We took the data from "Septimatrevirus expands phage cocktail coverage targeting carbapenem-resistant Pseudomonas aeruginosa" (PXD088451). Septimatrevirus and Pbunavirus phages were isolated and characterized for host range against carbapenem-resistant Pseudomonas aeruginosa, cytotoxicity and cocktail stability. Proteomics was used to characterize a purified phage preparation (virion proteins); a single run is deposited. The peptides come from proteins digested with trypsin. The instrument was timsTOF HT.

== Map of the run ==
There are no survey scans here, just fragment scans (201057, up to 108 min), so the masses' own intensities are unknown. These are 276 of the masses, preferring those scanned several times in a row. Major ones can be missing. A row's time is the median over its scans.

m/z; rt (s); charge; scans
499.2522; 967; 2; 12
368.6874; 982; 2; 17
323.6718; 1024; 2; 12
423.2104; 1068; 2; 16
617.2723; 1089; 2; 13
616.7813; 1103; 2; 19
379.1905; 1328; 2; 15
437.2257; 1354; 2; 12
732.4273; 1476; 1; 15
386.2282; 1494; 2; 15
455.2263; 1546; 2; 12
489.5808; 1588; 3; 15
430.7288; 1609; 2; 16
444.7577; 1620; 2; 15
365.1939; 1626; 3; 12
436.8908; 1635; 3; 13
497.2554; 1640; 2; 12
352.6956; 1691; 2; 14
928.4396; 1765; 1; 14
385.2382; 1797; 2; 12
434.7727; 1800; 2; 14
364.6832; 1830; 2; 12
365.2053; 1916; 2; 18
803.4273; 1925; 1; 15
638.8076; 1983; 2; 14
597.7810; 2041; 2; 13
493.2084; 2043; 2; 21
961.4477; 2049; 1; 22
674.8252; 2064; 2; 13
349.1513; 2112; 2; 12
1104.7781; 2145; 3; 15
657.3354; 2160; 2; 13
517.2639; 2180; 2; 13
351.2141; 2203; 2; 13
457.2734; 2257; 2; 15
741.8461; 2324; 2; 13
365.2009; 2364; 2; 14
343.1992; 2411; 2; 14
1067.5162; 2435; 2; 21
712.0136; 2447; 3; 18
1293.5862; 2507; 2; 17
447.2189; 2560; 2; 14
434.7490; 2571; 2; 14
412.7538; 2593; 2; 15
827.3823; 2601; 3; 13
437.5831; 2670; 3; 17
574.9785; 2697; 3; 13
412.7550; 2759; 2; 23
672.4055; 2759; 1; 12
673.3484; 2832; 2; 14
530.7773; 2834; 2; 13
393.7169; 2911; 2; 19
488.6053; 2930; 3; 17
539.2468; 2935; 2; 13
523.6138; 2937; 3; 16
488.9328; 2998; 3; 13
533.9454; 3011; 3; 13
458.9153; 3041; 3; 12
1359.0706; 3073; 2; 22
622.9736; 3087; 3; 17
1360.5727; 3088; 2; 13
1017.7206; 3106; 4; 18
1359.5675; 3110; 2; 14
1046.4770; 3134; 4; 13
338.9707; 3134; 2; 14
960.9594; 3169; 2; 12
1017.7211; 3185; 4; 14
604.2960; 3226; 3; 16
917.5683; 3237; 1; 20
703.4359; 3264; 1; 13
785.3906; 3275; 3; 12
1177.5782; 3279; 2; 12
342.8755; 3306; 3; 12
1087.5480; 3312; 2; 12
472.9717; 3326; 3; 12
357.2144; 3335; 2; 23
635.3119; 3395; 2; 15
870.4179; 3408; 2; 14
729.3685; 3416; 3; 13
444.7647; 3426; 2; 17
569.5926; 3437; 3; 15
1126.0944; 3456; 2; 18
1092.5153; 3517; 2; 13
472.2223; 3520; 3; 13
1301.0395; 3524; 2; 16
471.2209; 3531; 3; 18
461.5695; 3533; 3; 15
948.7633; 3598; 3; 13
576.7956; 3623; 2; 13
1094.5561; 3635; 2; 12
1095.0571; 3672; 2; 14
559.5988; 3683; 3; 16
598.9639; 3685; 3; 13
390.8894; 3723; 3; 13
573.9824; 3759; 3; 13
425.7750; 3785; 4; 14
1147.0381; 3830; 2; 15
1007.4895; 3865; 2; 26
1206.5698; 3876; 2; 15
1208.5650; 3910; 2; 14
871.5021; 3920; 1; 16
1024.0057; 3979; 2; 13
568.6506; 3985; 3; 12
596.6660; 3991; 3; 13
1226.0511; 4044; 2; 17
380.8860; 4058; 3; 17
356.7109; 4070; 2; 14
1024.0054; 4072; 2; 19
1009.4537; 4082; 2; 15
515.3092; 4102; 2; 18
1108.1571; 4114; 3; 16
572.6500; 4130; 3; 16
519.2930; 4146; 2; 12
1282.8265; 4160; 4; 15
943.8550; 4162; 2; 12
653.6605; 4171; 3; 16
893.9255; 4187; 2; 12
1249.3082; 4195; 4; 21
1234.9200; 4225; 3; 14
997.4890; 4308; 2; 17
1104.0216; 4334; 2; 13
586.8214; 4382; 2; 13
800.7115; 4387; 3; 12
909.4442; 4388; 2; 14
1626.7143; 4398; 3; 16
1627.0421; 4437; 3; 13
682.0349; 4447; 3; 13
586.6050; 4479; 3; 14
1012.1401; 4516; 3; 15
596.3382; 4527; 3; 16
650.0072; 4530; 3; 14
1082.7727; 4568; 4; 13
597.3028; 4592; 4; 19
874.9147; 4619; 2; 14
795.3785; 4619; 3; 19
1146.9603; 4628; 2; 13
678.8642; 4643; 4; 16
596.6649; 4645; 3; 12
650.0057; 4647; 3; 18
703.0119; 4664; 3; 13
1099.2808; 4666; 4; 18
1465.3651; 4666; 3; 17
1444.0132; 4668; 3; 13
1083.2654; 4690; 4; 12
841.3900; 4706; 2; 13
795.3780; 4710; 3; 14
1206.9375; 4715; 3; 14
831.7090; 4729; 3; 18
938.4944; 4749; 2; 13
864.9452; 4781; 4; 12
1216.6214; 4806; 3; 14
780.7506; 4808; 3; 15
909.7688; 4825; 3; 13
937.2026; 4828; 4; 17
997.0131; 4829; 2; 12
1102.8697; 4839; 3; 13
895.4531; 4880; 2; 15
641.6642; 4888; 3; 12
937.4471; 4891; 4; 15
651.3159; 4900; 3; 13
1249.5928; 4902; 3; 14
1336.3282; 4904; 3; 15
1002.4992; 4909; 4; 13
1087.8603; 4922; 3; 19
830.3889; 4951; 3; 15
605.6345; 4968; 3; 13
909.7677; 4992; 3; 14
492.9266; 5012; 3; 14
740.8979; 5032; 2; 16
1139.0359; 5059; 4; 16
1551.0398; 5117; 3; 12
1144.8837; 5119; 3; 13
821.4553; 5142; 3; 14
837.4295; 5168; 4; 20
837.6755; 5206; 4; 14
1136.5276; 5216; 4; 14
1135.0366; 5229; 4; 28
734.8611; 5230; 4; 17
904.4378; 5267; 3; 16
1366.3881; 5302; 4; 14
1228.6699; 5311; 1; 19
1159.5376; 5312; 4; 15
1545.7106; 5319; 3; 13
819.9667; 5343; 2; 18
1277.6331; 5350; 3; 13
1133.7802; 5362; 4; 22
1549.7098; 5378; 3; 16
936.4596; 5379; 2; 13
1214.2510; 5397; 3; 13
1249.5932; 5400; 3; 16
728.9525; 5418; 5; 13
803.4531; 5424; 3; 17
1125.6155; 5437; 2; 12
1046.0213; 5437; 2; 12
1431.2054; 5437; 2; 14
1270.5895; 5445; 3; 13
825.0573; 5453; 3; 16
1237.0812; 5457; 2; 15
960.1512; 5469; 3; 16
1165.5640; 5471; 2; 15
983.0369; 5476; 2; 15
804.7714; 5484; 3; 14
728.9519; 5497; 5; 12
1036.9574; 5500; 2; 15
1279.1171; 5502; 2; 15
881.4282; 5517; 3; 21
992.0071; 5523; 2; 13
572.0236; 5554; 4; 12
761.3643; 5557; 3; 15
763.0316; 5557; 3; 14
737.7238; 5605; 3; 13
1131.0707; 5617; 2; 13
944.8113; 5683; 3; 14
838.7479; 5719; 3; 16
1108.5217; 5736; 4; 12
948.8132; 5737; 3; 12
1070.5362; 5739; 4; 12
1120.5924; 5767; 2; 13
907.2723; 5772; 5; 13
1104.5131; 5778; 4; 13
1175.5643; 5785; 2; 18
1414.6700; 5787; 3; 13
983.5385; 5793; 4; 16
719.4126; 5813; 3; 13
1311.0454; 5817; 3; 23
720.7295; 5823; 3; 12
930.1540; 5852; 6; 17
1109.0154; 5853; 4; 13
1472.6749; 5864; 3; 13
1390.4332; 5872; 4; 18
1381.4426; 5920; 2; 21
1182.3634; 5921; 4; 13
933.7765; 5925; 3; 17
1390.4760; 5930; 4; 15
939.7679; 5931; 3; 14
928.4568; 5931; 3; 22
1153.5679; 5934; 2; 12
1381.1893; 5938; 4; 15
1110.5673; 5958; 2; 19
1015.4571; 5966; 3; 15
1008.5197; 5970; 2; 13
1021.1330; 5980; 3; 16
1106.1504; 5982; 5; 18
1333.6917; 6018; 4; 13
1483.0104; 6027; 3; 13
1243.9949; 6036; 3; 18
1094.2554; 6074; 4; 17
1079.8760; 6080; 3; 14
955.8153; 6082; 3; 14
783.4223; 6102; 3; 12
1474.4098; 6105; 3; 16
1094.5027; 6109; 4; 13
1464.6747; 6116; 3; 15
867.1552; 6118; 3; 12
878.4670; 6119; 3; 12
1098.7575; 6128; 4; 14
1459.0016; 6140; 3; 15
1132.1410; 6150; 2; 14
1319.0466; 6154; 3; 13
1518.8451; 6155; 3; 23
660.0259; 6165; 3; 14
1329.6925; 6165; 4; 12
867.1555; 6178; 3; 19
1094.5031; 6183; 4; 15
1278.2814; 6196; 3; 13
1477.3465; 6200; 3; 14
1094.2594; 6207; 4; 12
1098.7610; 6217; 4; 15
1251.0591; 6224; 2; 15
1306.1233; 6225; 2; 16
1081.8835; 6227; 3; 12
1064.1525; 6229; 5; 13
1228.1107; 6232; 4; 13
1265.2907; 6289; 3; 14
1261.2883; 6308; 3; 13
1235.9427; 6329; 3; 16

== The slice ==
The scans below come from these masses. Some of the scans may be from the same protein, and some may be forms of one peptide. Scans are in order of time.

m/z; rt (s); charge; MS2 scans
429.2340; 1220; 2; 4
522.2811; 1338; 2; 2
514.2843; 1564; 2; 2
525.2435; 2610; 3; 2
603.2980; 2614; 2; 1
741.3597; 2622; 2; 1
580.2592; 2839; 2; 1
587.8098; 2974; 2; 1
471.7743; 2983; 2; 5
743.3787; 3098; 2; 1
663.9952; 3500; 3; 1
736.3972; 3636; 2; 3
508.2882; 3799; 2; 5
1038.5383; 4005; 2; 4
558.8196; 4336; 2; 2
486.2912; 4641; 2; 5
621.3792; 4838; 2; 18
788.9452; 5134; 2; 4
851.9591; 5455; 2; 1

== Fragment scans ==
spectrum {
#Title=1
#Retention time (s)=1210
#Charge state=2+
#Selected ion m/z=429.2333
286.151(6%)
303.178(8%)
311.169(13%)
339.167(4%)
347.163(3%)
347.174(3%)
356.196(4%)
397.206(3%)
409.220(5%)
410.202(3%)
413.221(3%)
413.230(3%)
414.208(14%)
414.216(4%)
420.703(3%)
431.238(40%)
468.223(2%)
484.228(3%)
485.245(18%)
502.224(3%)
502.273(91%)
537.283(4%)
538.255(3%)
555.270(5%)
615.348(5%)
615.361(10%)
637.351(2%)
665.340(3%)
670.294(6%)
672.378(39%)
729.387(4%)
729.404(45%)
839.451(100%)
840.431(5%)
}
Ranked matches:
1. QGGLAQQR	99%
Fragment annotation: y2-NH3 at 286.151; y2 at 303.178; b4-NH3 at 339.167; b4 at 356.196; b5-H2O at 409.220; b5-NH3 at 410.202; y3-H2O at 413.230; y3-NH3 at 414.208; y3 at 431.238; y4-NH3 at 485.245; y4 at 502.273; b6-H2O at 537.283; y5 at 615.361; b7-H2O at 665.340; y6 at 672.378; y7 at 729.404

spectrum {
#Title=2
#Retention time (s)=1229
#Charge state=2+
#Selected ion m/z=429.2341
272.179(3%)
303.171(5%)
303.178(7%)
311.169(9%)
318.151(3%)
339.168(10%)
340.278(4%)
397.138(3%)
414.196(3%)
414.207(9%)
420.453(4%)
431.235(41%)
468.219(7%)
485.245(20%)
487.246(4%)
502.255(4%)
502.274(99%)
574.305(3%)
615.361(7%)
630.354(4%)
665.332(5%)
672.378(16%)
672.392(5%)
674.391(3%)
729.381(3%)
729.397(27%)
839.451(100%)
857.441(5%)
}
Same precursor as scan 1 and at about the same time. Recurring here: scan 1's y2, y3, y4, y5, y6 and y7.
Ranked matches:
1. QGGLAQQR	99%
Fragment annotation: y2 at 303.178; b4-NH3 at 339.168; y3-NH3 at 414.207; y3 at 431.235; y4-NH3 at 485.245; y4 at 502.274; y5 at 615.361; b7-H2O at 665.332; y6 at 672.378; y7 at 729.397

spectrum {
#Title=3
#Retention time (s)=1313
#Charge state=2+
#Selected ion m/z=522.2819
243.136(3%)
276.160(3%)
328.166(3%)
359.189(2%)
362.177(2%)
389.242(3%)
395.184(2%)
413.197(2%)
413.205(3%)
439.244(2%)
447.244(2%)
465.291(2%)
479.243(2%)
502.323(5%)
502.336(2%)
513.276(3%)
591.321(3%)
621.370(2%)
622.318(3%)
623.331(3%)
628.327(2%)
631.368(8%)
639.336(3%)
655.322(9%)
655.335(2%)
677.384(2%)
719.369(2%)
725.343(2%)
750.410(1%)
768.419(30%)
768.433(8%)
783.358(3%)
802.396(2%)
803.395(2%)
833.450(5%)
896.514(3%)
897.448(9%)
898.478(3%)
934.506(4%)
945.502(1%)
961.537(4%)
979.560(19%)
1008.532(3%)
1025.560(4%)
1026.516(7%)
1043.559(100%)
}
Ranked matches:
1. M[Oxidation]KHEILEK	99%
Fragment annotation: y2 at 276.160; b5++ at 328.166; y3 at 389.242; b3-H2O at 395.184; b3 at 413.197; y4 at 502.323; precursor-H2O++ at 513.276; y5 at 631.368; b5 at 655.322; b6-H2O at 750.410; b6 at 768.419; b7-CH4SO at 833.450; y7 at 896.514; b7 at 897.448; precursor at 1043.559

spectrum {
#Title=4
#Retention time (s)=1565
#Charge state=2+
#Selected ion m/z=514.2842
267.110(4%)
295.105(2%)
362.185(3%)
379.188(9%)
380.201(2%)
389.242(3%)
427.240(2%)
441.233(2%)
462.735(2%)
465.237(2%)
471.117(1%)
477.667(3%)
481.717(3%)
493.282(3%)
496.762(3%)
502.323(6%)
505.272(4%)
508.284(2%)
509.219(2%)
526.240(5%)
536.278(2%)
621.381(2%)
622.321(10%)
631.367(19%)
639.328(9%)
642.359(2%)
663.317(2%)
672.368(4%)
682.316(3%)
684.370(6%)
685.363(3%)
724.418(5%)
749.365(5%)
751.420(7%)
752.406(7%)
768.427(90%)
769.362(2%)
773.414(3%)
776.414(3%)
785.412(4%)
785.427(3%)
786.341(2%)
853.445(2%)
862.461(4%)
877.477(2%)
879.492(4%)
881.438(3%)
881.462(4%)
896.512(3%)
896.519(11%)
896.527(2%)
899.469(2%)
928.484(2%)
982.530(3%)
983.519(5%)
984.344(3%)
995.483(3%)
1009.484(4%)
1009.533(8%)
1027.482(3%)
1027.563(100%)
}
Relative to scan 3, the neutral mass is about 16.00 Da lighter. Recurring here: that scan's y3, y4, y5 and y7. Moved by the same mass: that scan's b5 to 639.328, b6 to 752.406, b7 to 881.462.
Ranked matches:
1. MKHEILEK	99%
Fragment annotation: int. HE at 267.110; b3-H2O at 379.188; y3 at 389.242; b7++ at 441.233; y4 at 502.323; precursor-H2O++ at 505.272; int. KHEI at 508.284; b4-NH3 at 509.219; b4 at 526.240; y5 at 631.367; b5 at 639.328; a6 at 724.418; b6 at 752.406; y6 at 768.427; y7-NH3 at 879.492; b7 at 881.462; y7 at 896.519; precursor at 1027.563

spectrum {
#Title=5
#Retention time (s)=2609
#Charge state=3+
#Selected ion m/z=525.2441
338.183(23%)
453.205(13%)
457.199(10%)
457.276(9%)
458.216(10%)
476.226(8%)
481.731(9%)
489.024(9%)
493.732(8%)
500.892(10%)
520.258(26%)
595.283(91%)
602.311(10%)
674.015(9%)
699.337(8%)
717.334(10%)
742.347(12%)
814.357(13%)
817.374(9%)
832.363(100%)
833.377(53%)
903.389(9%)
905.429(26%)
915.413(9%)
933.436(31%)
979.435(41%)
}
Ranked matches:
1. KLEGSSDDFAADYR	90%
Fragment annotation: y2 at 338.183; y3 at 453.205; y5 at 595.283; b6 at 602.311; b7-H2O at 699.337; b7 at 717.334; y6 at 742.347; b8-H2O at 814.357; b8 at 832.363; b9 at 979.435

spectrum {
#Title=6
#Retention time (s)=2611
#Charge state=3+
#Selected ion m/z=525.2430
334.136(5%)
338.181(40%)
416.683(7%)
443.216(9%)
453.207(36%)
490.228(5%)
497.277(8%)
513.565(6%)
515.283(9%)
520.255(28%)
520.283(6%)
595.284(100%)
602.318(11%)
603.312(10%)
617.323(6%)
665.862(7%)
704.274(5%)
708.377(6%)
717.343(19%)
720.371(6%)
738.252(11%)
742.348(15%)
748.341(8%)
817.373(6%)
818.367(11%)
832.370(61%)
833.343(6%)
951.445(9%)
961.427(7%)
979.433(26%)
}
The same precursor as scan 5 and at about the same time. Shared peaks include that scan's b6, b7, b8, b9, y2, y3, y5 and y6.
Ranked matches:
1. KLEGSSDDFAADYR	99%
Fragment annotation: y2 at 338.181; b8++ at 416.683; y3 at 453.207; b9++ at 490.228; b5-H2O at 497.277; b5 at 515.283; y5 at 595.284; b6 at 602.318; b7 at 717.343; y6 at 742.348; b8 at 832.370; a9 at 951.445; b9-H2O at 961.427; b9 at 979.433

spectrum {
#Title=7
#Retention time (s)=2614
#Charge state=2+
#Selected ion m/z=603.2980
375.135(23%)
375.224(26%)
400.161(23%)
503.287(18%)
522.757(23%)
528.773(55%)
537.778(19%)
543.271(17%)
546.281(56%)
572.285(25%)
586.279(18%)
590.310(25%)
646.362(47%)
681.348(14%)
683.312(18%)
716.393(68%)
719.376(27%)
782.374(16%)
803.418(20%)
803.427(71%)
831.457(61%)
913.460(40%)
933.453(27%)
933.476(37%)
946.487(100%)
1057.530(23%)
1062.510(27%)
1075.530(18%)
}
Ranked matches:
1. MQDLQSQLDK	99%
Fragment annotation: b3 at 375.135; y3 at 375.224; y4 at 503.287; y9-H2O++ at 528.773; y9++ at 537.778; y5 at 590.310; y7 at 831.457; y8 at 946.487; y9-NH3 at 1057.530

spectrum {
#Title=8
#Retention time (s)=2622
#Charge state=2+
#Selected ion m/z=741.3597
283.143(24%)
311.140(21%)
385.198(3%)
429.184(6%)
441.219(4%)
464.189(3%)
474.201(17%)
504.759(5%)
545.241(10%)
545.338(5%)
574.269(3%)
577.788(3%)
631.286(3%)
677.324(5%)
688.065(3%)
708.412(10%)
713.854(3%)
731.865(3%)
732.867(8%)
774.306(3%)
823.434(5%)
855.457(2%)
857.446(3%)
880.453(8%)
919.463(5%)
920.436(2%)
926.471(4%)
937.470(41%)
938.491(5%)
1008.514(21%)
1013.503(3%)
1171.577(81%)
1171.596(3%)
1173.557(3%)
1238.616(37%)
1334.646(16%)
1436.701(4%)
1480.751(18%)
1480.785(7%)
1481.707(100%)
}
Ranked matches:
1. FYYAGGDYK[Carbamidomethyl]VNK	65%
Fragment annotation: a2 at 283.143; b2 at 311.140; b3 at 474.201; y9++ at 504.759; b4 at 545.241; y4 at 545.338; y10-NH3++ at 577.788; y5 at 708.412; b7 at 774.306; y6 at 823.434; y7 at 880.453; y8-H2O at 919.463; y8-NH3 at 920.436; y8 at 937.470; y9 at 1008.514; y10 at 1171.577; y11 at 1334.646; precursor at 1481.707

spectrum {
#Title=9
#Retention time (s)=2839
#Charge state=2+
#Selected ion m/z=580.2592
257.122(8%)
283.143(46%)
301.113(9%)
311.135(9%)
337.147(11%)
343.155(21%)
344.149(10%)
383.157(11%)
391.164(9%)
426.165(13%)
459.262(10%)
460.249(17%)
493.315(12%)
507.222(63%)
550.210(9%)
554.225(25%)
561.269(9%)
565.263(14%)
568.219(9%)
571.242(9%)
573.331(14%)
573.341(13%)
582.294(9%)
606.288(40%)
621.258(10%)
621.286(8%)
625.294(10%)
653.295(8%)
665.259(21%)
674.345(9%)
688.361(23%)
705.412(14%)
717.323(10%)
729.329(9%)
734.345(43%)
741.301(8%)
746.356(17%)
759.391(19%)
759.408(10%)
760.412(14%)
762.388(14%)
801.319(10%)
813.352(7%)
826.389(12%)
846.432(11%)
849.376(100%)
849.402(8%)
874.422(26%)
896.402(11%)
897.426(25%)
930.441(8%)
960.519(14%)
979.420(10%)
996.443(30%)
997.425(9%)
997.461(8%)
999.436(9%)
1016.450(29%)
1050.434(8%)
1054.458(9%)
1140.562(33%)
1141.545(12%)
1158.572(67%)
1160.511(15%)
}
Ranked matches:
1. YFDQVYSTH	99%
Fragment annotation: y2 at 257.122; a2 at 283.143; b2 at 311.135; int. FDQ at 391.164; b3 at 426.165; y4 at 507.222; b4 at 554.225; precursor-H2O++ at 571.242; y5 at 606.288; a5 at 625.294; b5 at 653.295; y6-NH3 at 717.323; y6 at 734.345; y7 at 849.376; y8-NH3 at 979.420; y8 at 996.443

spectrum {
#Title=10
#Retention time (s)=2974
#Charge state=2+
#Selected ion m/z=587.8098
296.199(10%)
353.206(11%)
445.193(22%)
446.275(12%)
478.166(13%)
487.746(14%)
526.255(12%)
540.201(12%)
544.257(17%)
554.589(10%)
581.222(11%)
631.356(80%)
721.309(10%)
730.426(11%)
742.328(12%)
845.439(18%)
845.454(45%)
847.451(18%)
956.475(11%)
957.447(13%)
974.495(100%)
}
Ranked matches:
1. SIEDVANTGLR	99%
Fragment annotation: b4 at 445.193; y4 at 446.275; y9++ at 487.746; b5-H2O at 526.255; b5 at 544.257; y6 at 631.356; y7 at 730.426; y8 at 845.454; y9-H2O at 956.475; y9 at 974.495

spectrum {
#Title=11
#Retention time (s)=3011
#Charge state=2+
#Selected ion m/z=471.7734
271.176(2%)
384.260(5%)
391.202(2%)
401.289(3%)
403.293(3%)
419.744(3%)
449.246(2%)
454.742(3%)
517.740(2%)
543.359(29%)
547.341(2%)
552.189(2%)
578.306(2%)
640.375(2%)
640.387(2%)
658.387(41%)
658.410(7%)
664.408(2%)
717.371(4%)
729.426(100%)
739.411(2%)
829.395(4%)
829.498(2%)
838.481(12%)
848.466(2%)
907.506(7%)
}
Ranked matches:
1. NVADAALLR	90%
Fragment annotation: y2-NH3 at 271.176; y3-NH3 at 384.260; y3 at 401.289; y5 at 543.359; y6-H2O at 640.375; y6 at 658.387; y7 at 729.426

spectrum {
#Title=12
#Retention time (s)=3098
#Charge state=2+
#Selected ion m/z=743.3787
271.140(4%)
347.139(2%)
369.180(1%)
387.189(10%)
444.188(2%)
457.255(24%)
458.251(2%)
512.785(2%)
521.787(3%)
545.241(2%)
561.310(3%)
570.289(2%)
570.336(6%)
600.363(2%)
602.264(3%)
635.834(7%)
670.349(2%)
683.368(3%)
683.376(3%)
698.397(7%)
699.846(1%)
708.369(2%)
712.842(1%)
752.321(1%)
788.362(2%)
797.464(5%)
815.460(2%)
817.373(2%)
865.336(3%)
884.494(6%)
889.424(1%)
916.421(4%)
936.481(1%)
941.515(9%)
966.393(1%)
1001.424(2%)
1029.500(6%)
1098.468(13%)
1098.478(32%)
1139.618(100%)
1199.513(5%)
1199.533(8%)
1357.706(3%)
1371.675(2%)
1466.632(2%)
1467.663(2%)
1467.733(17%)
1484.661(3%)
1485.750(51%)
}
Ranked matches:
1. AGSMPTGSVQIPNAR	75%
Fragment annotation: b4 at 347.139; b5 at 444.188; y4 at 457.255; y10-H2O++ at 512.785; y10++ at 521.787; b6 at 545.241; y11-H2O++ at 561.310; int. PTGSVQ at 570.289; y5 at 570.336; b7 at 602.264; y12++ at 635.834; y13-H2O++ at 670.349; y6 at 698.397; b9 at 788.362; y7 at 797.464; y8 at 884.494; b10 at 916.421; y9 at 941.515; b11 at 1029.500; y11 at 1139.618; y13 at 1357.706; precursor at 1485.750

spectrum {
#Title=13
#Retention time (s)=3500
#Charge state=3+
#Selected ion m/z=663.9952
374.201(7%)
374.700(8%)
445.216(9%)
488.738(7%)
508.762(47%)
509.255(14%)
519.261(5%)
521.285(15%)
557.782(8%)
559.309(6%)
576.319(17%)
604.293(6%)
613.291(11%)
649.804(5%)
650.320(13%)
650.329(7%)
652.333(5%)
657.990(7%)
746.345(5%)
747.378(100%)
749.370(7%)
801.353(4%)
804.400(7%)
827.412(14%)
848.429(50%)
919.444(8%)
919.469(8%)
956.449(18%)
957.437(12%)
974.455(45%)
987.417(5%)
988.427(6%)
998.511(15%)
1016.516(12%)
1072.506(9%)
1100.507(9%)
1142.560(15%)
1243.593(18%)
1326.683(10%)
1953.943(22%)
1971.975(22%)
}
Ranked matches:
1. EPVHLPDGEPATPEFAQR	90%
Fragment annotation: b4-H2O at 445.216; y9++ at 508.762; y4 at 521.285; b5 at 576.319; b12-H2O++ at 613.291; y5 at 650.329; precursor-H2O+++ at 657.990; y6 at 747.378; b8-H2O at 827.412; y7 at 848.429; y8 at 919.469; b9-H2O at 956.449; b9 at 974.455; y9-H2O at 998.511; y9 at 1016.516; b11 at 1142.560; b12 at 1243.593

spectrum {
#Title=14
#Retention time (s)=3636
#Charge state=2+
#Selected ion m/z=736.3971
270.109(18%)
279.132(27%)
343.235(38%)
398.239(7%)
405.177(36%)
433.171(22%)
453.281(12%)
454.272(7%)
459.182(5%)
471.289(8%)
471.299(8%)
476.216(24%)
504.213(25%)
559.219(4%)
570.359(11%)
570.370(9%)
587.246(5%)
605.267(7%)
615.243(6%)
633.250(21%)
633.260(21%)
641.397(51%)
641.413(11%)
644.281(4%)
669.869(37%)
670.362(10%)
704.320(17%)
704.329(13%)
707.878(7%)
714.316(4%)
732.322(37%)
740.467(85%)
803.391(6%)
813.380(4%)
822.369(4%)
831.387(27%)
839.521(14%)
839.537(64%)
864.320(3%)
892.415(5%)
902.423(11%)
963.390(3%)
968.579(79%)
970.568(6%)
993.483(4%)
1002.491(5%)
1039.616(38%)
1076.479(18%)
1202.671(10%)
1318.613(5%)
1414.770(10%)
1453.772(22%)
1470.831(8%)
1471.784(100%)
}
Ranked matches:
1. GPDYAEVVAVQPVK	99%
Fragment annotation: b3 at 270.109; y3 at 343.235; int. VAVQ at 398.239; a4 at 405.177; b4 at 433.171; y4-H2O at 453.281; y4-NH3 at 454.272; y4 at 471.289; a5 at 476.216; b5 at 504.213; y5 at 570.359; b6-H2O at 615.243; b6 at 633.250; y6 at 641.397; a7 at 704.329; y13++ at 707.878; b7-H2O at 714.316; b7 at 732.322; y7 at 740.467; a8 at 803.391; b8-H2O at 813.380; b8 at 831.387; y8 at 839.537; b9 at 902.423; y9 at 968.579; y10 at 1039.616; y11 at 1202.671; y13 at 1414.770; precursor at 1471.784

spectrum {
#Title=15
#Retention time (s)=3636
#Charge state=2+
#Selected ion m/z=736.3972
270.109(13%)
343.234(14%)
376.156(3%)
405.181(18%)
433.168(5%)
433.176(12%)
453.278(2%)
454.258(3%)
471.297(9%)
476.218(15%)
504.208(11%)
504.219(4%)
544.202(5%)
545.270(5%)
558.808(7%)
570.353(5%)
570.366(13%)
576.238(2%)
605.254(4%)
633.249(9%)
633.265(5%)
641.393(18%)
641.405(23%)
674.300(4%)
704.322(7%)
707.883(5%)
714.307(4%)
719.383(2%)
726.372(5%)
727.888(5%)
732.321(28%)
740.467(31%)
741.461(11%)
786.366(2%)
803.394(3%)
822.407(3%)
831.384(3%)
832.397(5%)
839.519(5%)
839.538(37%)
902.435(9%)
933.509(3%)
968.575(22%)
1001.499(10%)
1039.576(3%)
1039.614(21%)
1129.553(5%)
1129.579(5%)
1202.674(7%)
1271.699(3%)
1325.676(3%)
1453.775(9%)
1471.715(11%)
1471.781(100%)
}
Same precursor as scan 14 and at about the same time. Shared peaks include that scan's y5, y6, y7, y8, y9, y10, y11 and y13++.
Ranked matches:
1. GPDYAEVVAVQPVK	99%
Fragment annotation: b3 at 270.109; y3 at 343.234; b4 at 433.168; y4-NH3 at 454.258; y4 at 471.297; a5 at 476.218; b5 at 504.208; y5 at 570.366; a6 at 605.254; b6 at 633.249; y6 at 641.393; a7 at 704.322; y13++ at 707.883; b7-H2O at 714.307; precursor-NH3++ at 727.888; b7 at 732.321; y7 at 740.467; a8 at 803.394; b8 at 831.384; y8 at 839.538; b9 at 902.435; y9 at 968.575; b10 at 1001.499; y10 at 1039.614; b11 at 1129.553; y11 at 1202.674; b13 at 1325.676; precursor at 1471.781

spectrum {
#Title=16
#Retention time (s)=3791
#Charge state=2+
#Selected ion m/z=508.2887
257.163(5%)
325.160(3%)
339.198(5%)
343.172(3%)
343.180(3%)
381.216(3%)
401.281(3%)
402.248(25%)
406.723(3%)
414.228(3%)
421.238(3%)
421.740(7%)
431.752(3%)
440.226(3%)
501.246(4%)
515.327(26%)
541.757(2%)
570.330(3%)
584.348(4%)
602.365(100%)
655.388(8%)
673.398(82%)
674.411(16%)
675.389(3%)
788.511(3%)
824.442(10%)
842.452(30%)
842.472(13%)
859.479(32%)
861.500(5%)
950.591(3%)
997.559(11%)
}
Ranked matches:
1. GVWASLGAVR	99%
Fragment annotation: y2-NH3 at 257.163; b3-H2O at 325.160; b3 at 343.180; y4 at 402.248; y8-H2O++ at 421.238; b5 at 501.246; y5 at 515.327; y6-H2O at 584.348; y6 at 602.365; y7-H2O at 655.388; y7 at 673.398; y8-NH3 at 842.452; y8 at 859.479

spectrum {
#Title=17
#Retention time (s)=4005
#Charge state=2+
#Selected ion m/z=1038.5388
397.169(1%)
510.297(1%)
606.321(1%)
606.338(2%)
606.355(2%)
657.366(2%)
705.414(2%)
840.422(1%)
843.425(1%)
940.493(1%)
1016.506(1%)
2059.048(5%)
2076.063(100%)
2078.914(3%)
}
Ranked matches:
1. VPALEFTNQDGQAVSTASLK	60%
Fragment annotation: b5 at 510.297; y6 at 606.338; b6 at 657.366; y7 at 705.414; precursor at 2076.063

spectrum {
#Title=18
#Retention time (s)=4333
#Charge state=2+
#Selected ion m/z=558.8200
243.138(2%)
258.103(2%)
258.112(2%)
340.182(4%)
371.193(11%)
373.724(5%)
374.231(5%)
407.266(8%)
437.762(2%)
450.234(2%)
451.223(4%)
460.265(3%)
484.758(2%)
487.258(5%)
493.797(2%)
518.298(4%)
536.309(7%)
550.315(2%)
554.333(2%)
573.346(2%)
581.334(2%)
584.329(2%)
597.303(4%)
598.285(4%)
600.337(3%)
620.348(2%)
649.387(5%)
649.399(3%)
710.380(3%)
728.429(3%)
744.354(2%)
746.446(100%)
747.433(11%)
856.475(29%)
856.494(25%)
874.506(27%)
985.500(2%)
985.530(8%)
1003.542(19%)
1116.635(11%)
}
Ranked matches:
1. IEQPLEFLK	99%
Fragment annotation: b2 at 243.138; b3 at 371.193; y6++ at 373.724; y3 at 407.266; y7++ at 437.762; b4-H2O at 450.234; b4-NH3 at 451.223; int. PLEF at 487.258; y4-H2O at 518.298; y4 at 536.309; precursor-NH3++ at 550.315; b5 at 581.334; int. PLEFL at 600.337; y5 at 649.387; b6 at 710.380; y6-H2O at 728.429; y6 at 746.446; y7-H2O at 856.494; y7 at 874.506; y8-H2O at 985.530; y8 at 1003.542; precursor at 1116.635

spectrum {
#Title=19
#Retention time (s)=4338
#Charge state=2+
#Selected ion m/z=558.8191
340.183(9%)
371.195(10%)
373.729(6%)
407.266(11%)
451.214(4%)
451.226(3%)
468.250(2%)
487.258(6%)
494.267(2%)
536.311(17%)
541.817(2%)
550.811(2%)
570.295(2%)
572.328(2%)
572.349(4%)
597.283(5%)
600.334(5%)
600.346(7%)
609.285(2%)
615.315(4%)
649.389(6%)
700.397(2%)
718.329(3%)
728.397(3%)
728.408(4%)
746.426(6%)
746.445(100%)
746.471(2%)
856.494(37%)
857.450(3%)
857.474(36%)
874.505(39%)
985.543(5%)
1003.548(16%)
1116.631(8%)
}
Same precursor as scan 18 and at about the same time. The peaks in common include that scan's b3, y3, y4, y5, y6, y6++, y7 and y8.
Ranked matches:
1. IEQPLEFLK	99%
Fragment annotation: b3 at 371.195; y6++ at 373.729; y3 at 407.266; b4-NH3 at 451.214; b4 at 468.250; int. PLEF at 487.258; y4 at 536.311; y5 at 649.389; y6 at 746.445; y7-H2O at 856.494; b7 at 857.450; y7-NH3 at 857.474; y7 at 874.505; y8-H2O at 985.543; y8 at 1003.548; precursor at 1116.631

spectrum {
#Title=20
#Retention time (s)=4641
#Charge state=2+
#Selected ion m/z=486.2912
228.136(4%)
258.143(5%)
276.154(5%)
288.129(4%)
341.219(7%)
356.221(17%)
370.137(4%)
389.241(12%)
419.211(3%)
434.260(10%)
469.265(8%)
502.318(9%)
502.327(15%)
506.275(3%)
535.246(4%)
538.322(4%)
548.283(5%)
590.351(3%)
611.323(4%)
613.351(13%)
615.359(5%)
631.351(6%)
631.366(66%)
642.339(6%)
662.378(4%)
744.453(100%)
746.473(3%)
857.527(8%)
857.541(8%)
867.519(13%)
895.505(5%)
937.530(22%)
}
Ranked matches:
1. NLLELIEK	99%
Fragment annotation: b2 at 228.136; y2-H2O at 258.143; y2 at 276.154; b3 at 341.219; int. LLE at 356.221; y3 at 389.241; y4 at 502.327; y5-H2O at 613.351; y5 at 631.366; y6 at 744.453; y7 at 857.541

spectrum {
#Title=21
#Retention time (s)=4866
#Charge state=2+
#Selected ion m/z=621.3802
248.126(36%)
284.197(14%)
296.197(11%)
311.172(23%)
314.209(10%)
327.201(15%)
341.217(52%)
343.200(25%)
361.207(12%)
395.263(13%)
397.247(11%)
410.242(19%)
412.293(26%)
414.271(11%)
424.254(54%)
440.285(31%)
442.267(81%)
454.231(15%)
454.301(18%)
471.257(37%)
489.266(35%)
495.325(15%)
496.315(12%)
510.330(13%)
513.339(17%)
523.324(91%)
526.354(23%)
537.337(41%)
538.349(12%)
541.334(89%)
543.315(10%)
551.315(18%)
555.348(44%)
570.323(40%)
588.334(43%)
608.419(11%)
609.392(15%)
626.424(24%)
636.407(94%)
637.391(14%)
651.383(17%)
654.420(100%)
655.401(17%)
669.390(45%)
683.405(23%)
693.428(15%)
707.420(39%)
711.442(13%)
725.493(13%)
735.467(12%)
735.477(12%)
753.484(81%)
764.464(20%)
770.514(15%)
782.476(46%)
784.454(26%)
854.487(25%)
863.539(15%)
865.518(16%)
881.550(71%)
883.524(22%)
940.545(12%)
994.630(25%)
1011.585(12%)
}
Ranked matches: unidentified

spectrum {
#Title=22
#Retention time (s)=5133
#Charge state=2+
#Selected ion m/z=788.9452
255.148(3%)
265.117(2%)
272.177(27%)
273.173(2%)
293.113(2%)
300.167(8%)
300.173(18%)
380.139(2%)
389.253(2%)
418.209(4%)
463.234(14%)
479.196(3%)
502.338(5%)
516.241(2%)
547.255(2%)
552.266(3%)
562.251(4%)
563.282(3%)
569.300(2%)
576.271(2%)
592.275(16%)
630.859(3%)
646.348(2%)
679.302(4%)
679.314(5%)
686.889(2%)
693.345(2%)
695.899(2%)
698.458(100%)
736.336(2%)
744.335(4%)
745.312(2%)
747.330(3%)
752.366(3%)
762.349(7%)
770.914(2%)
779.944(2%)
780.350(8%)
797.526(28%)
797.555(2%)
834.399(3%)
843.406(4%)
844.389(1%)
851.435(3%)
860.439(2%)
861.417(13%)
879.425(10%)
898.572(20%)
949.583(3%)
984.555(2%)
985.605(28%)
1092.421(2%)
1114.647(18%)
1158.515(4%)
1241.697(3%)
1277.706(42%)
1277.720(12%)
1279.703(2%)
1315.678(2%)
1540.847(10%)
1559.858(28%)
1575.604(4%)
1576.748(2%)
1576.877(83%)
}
Ranked matches:
1. WIYESTVPVLTLR	99%
Fragment annotation: int. YE-CO at 265.117; a2 at 272.177; int. YE at 293.113; b2 at 300.173; y3 at 389.253; b3 at 463.234; y4 at 502.338; b4 at 592.275; b5 at 679.314; y12-H2O++ at 686.889; y12++ at 695.899; y6 at 698.458; a6 at 752.366; b6-H2O at 762.349; precursor-H2O++ at 779.944; b6 at 780.350; y7 at 797.526; a7 at 851.435; b7-H2O at 861.417; b7 at 879.425; y8 at 898.572; y9 at 985.605; y10 at 1114.647; y11 at 1277.706; precursor at 1576.877

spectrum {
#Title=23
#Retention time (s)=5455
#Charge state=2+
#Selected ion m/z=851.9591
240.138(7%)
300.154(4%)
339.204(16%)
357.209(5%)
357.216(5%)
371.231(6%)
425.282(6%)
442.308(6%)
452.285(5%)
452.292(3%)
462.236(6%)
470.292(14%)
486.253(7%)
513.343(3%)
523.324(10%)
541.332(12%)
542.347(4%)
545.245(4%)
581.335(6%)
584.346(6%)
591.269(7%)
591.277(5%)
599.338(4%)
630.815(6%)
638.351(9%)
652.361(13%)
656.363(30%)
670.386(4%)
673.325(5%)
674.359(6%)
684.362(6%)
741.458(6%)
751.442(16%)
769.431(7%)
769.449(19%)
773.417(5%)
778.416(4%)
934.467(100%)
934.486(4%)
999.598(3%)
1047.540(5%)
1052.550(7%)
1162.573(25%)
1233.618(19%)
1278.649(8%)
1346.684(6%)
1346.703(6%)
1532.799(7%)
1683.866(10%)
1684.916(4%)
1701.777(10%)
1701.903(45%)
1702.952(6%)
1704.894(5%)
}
Ranked matches:
1. AVSVLADLPFVEEASR	99%
Fragment annotation: b3-H2O at 240.138; int. LAD at 300.154; b4-H2O at 339.204; b4 at 357.216; int. SVLA at 371.231; a5 at 442.308; b5-H2O at 452.285; y4 at 462.236; b5 at 470.292; a6 at 513.343; b6-H2O at 523.324; b6 at 541.332; y5 at 591.277; b7-H2O at 638.351; b7 at 656.363; y6-NH3 at 673.325; a8 at 741.458; b8-H2O at 751.442; b8 at 769.449; y8 at 934.467; y9 at 1047.540; y10 at 1162.573; y11 at 1233.618; y12 at 1346.703; y14 at 1532.799

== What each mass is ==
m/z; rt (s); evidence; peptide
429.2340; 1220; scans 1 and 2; QGGLAQQR
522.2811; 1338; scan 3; M[Oxidation]KHEILEK
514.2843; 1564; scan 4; MKHEILEK
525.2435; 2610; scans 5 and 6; KLEGSSDDFAADYR
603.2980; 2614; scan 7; MQDLQSQLDK
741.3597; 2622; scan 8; FYYAGGDYK[Carbamidomethyl]VNK (uncertain)
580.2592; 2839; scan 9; YFDQVYSTH
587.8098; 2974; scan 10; SIEDVANTGLR
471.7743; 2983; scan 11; NVADAALLR
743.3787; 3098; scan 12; AGSMPTGSVQIPNAR (uncertain)
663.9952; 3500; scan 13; EPVHLPDGEPATPEFAQR
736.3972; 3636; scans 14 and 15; GPDYAEVVAVQPVK
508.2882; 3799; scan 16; GVWASLGAVR
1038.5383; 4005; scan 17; VPALEFTNQDGQAVSTASLK (uncertain)
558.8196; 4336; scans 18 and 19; IEQPLEFLK
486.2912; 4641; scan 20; NLLELIEK
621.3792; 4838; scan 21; unlabelled
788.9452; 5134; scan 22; WIYESTVPVLTLR
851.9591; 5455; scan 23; AVSVLADLPFVEEASR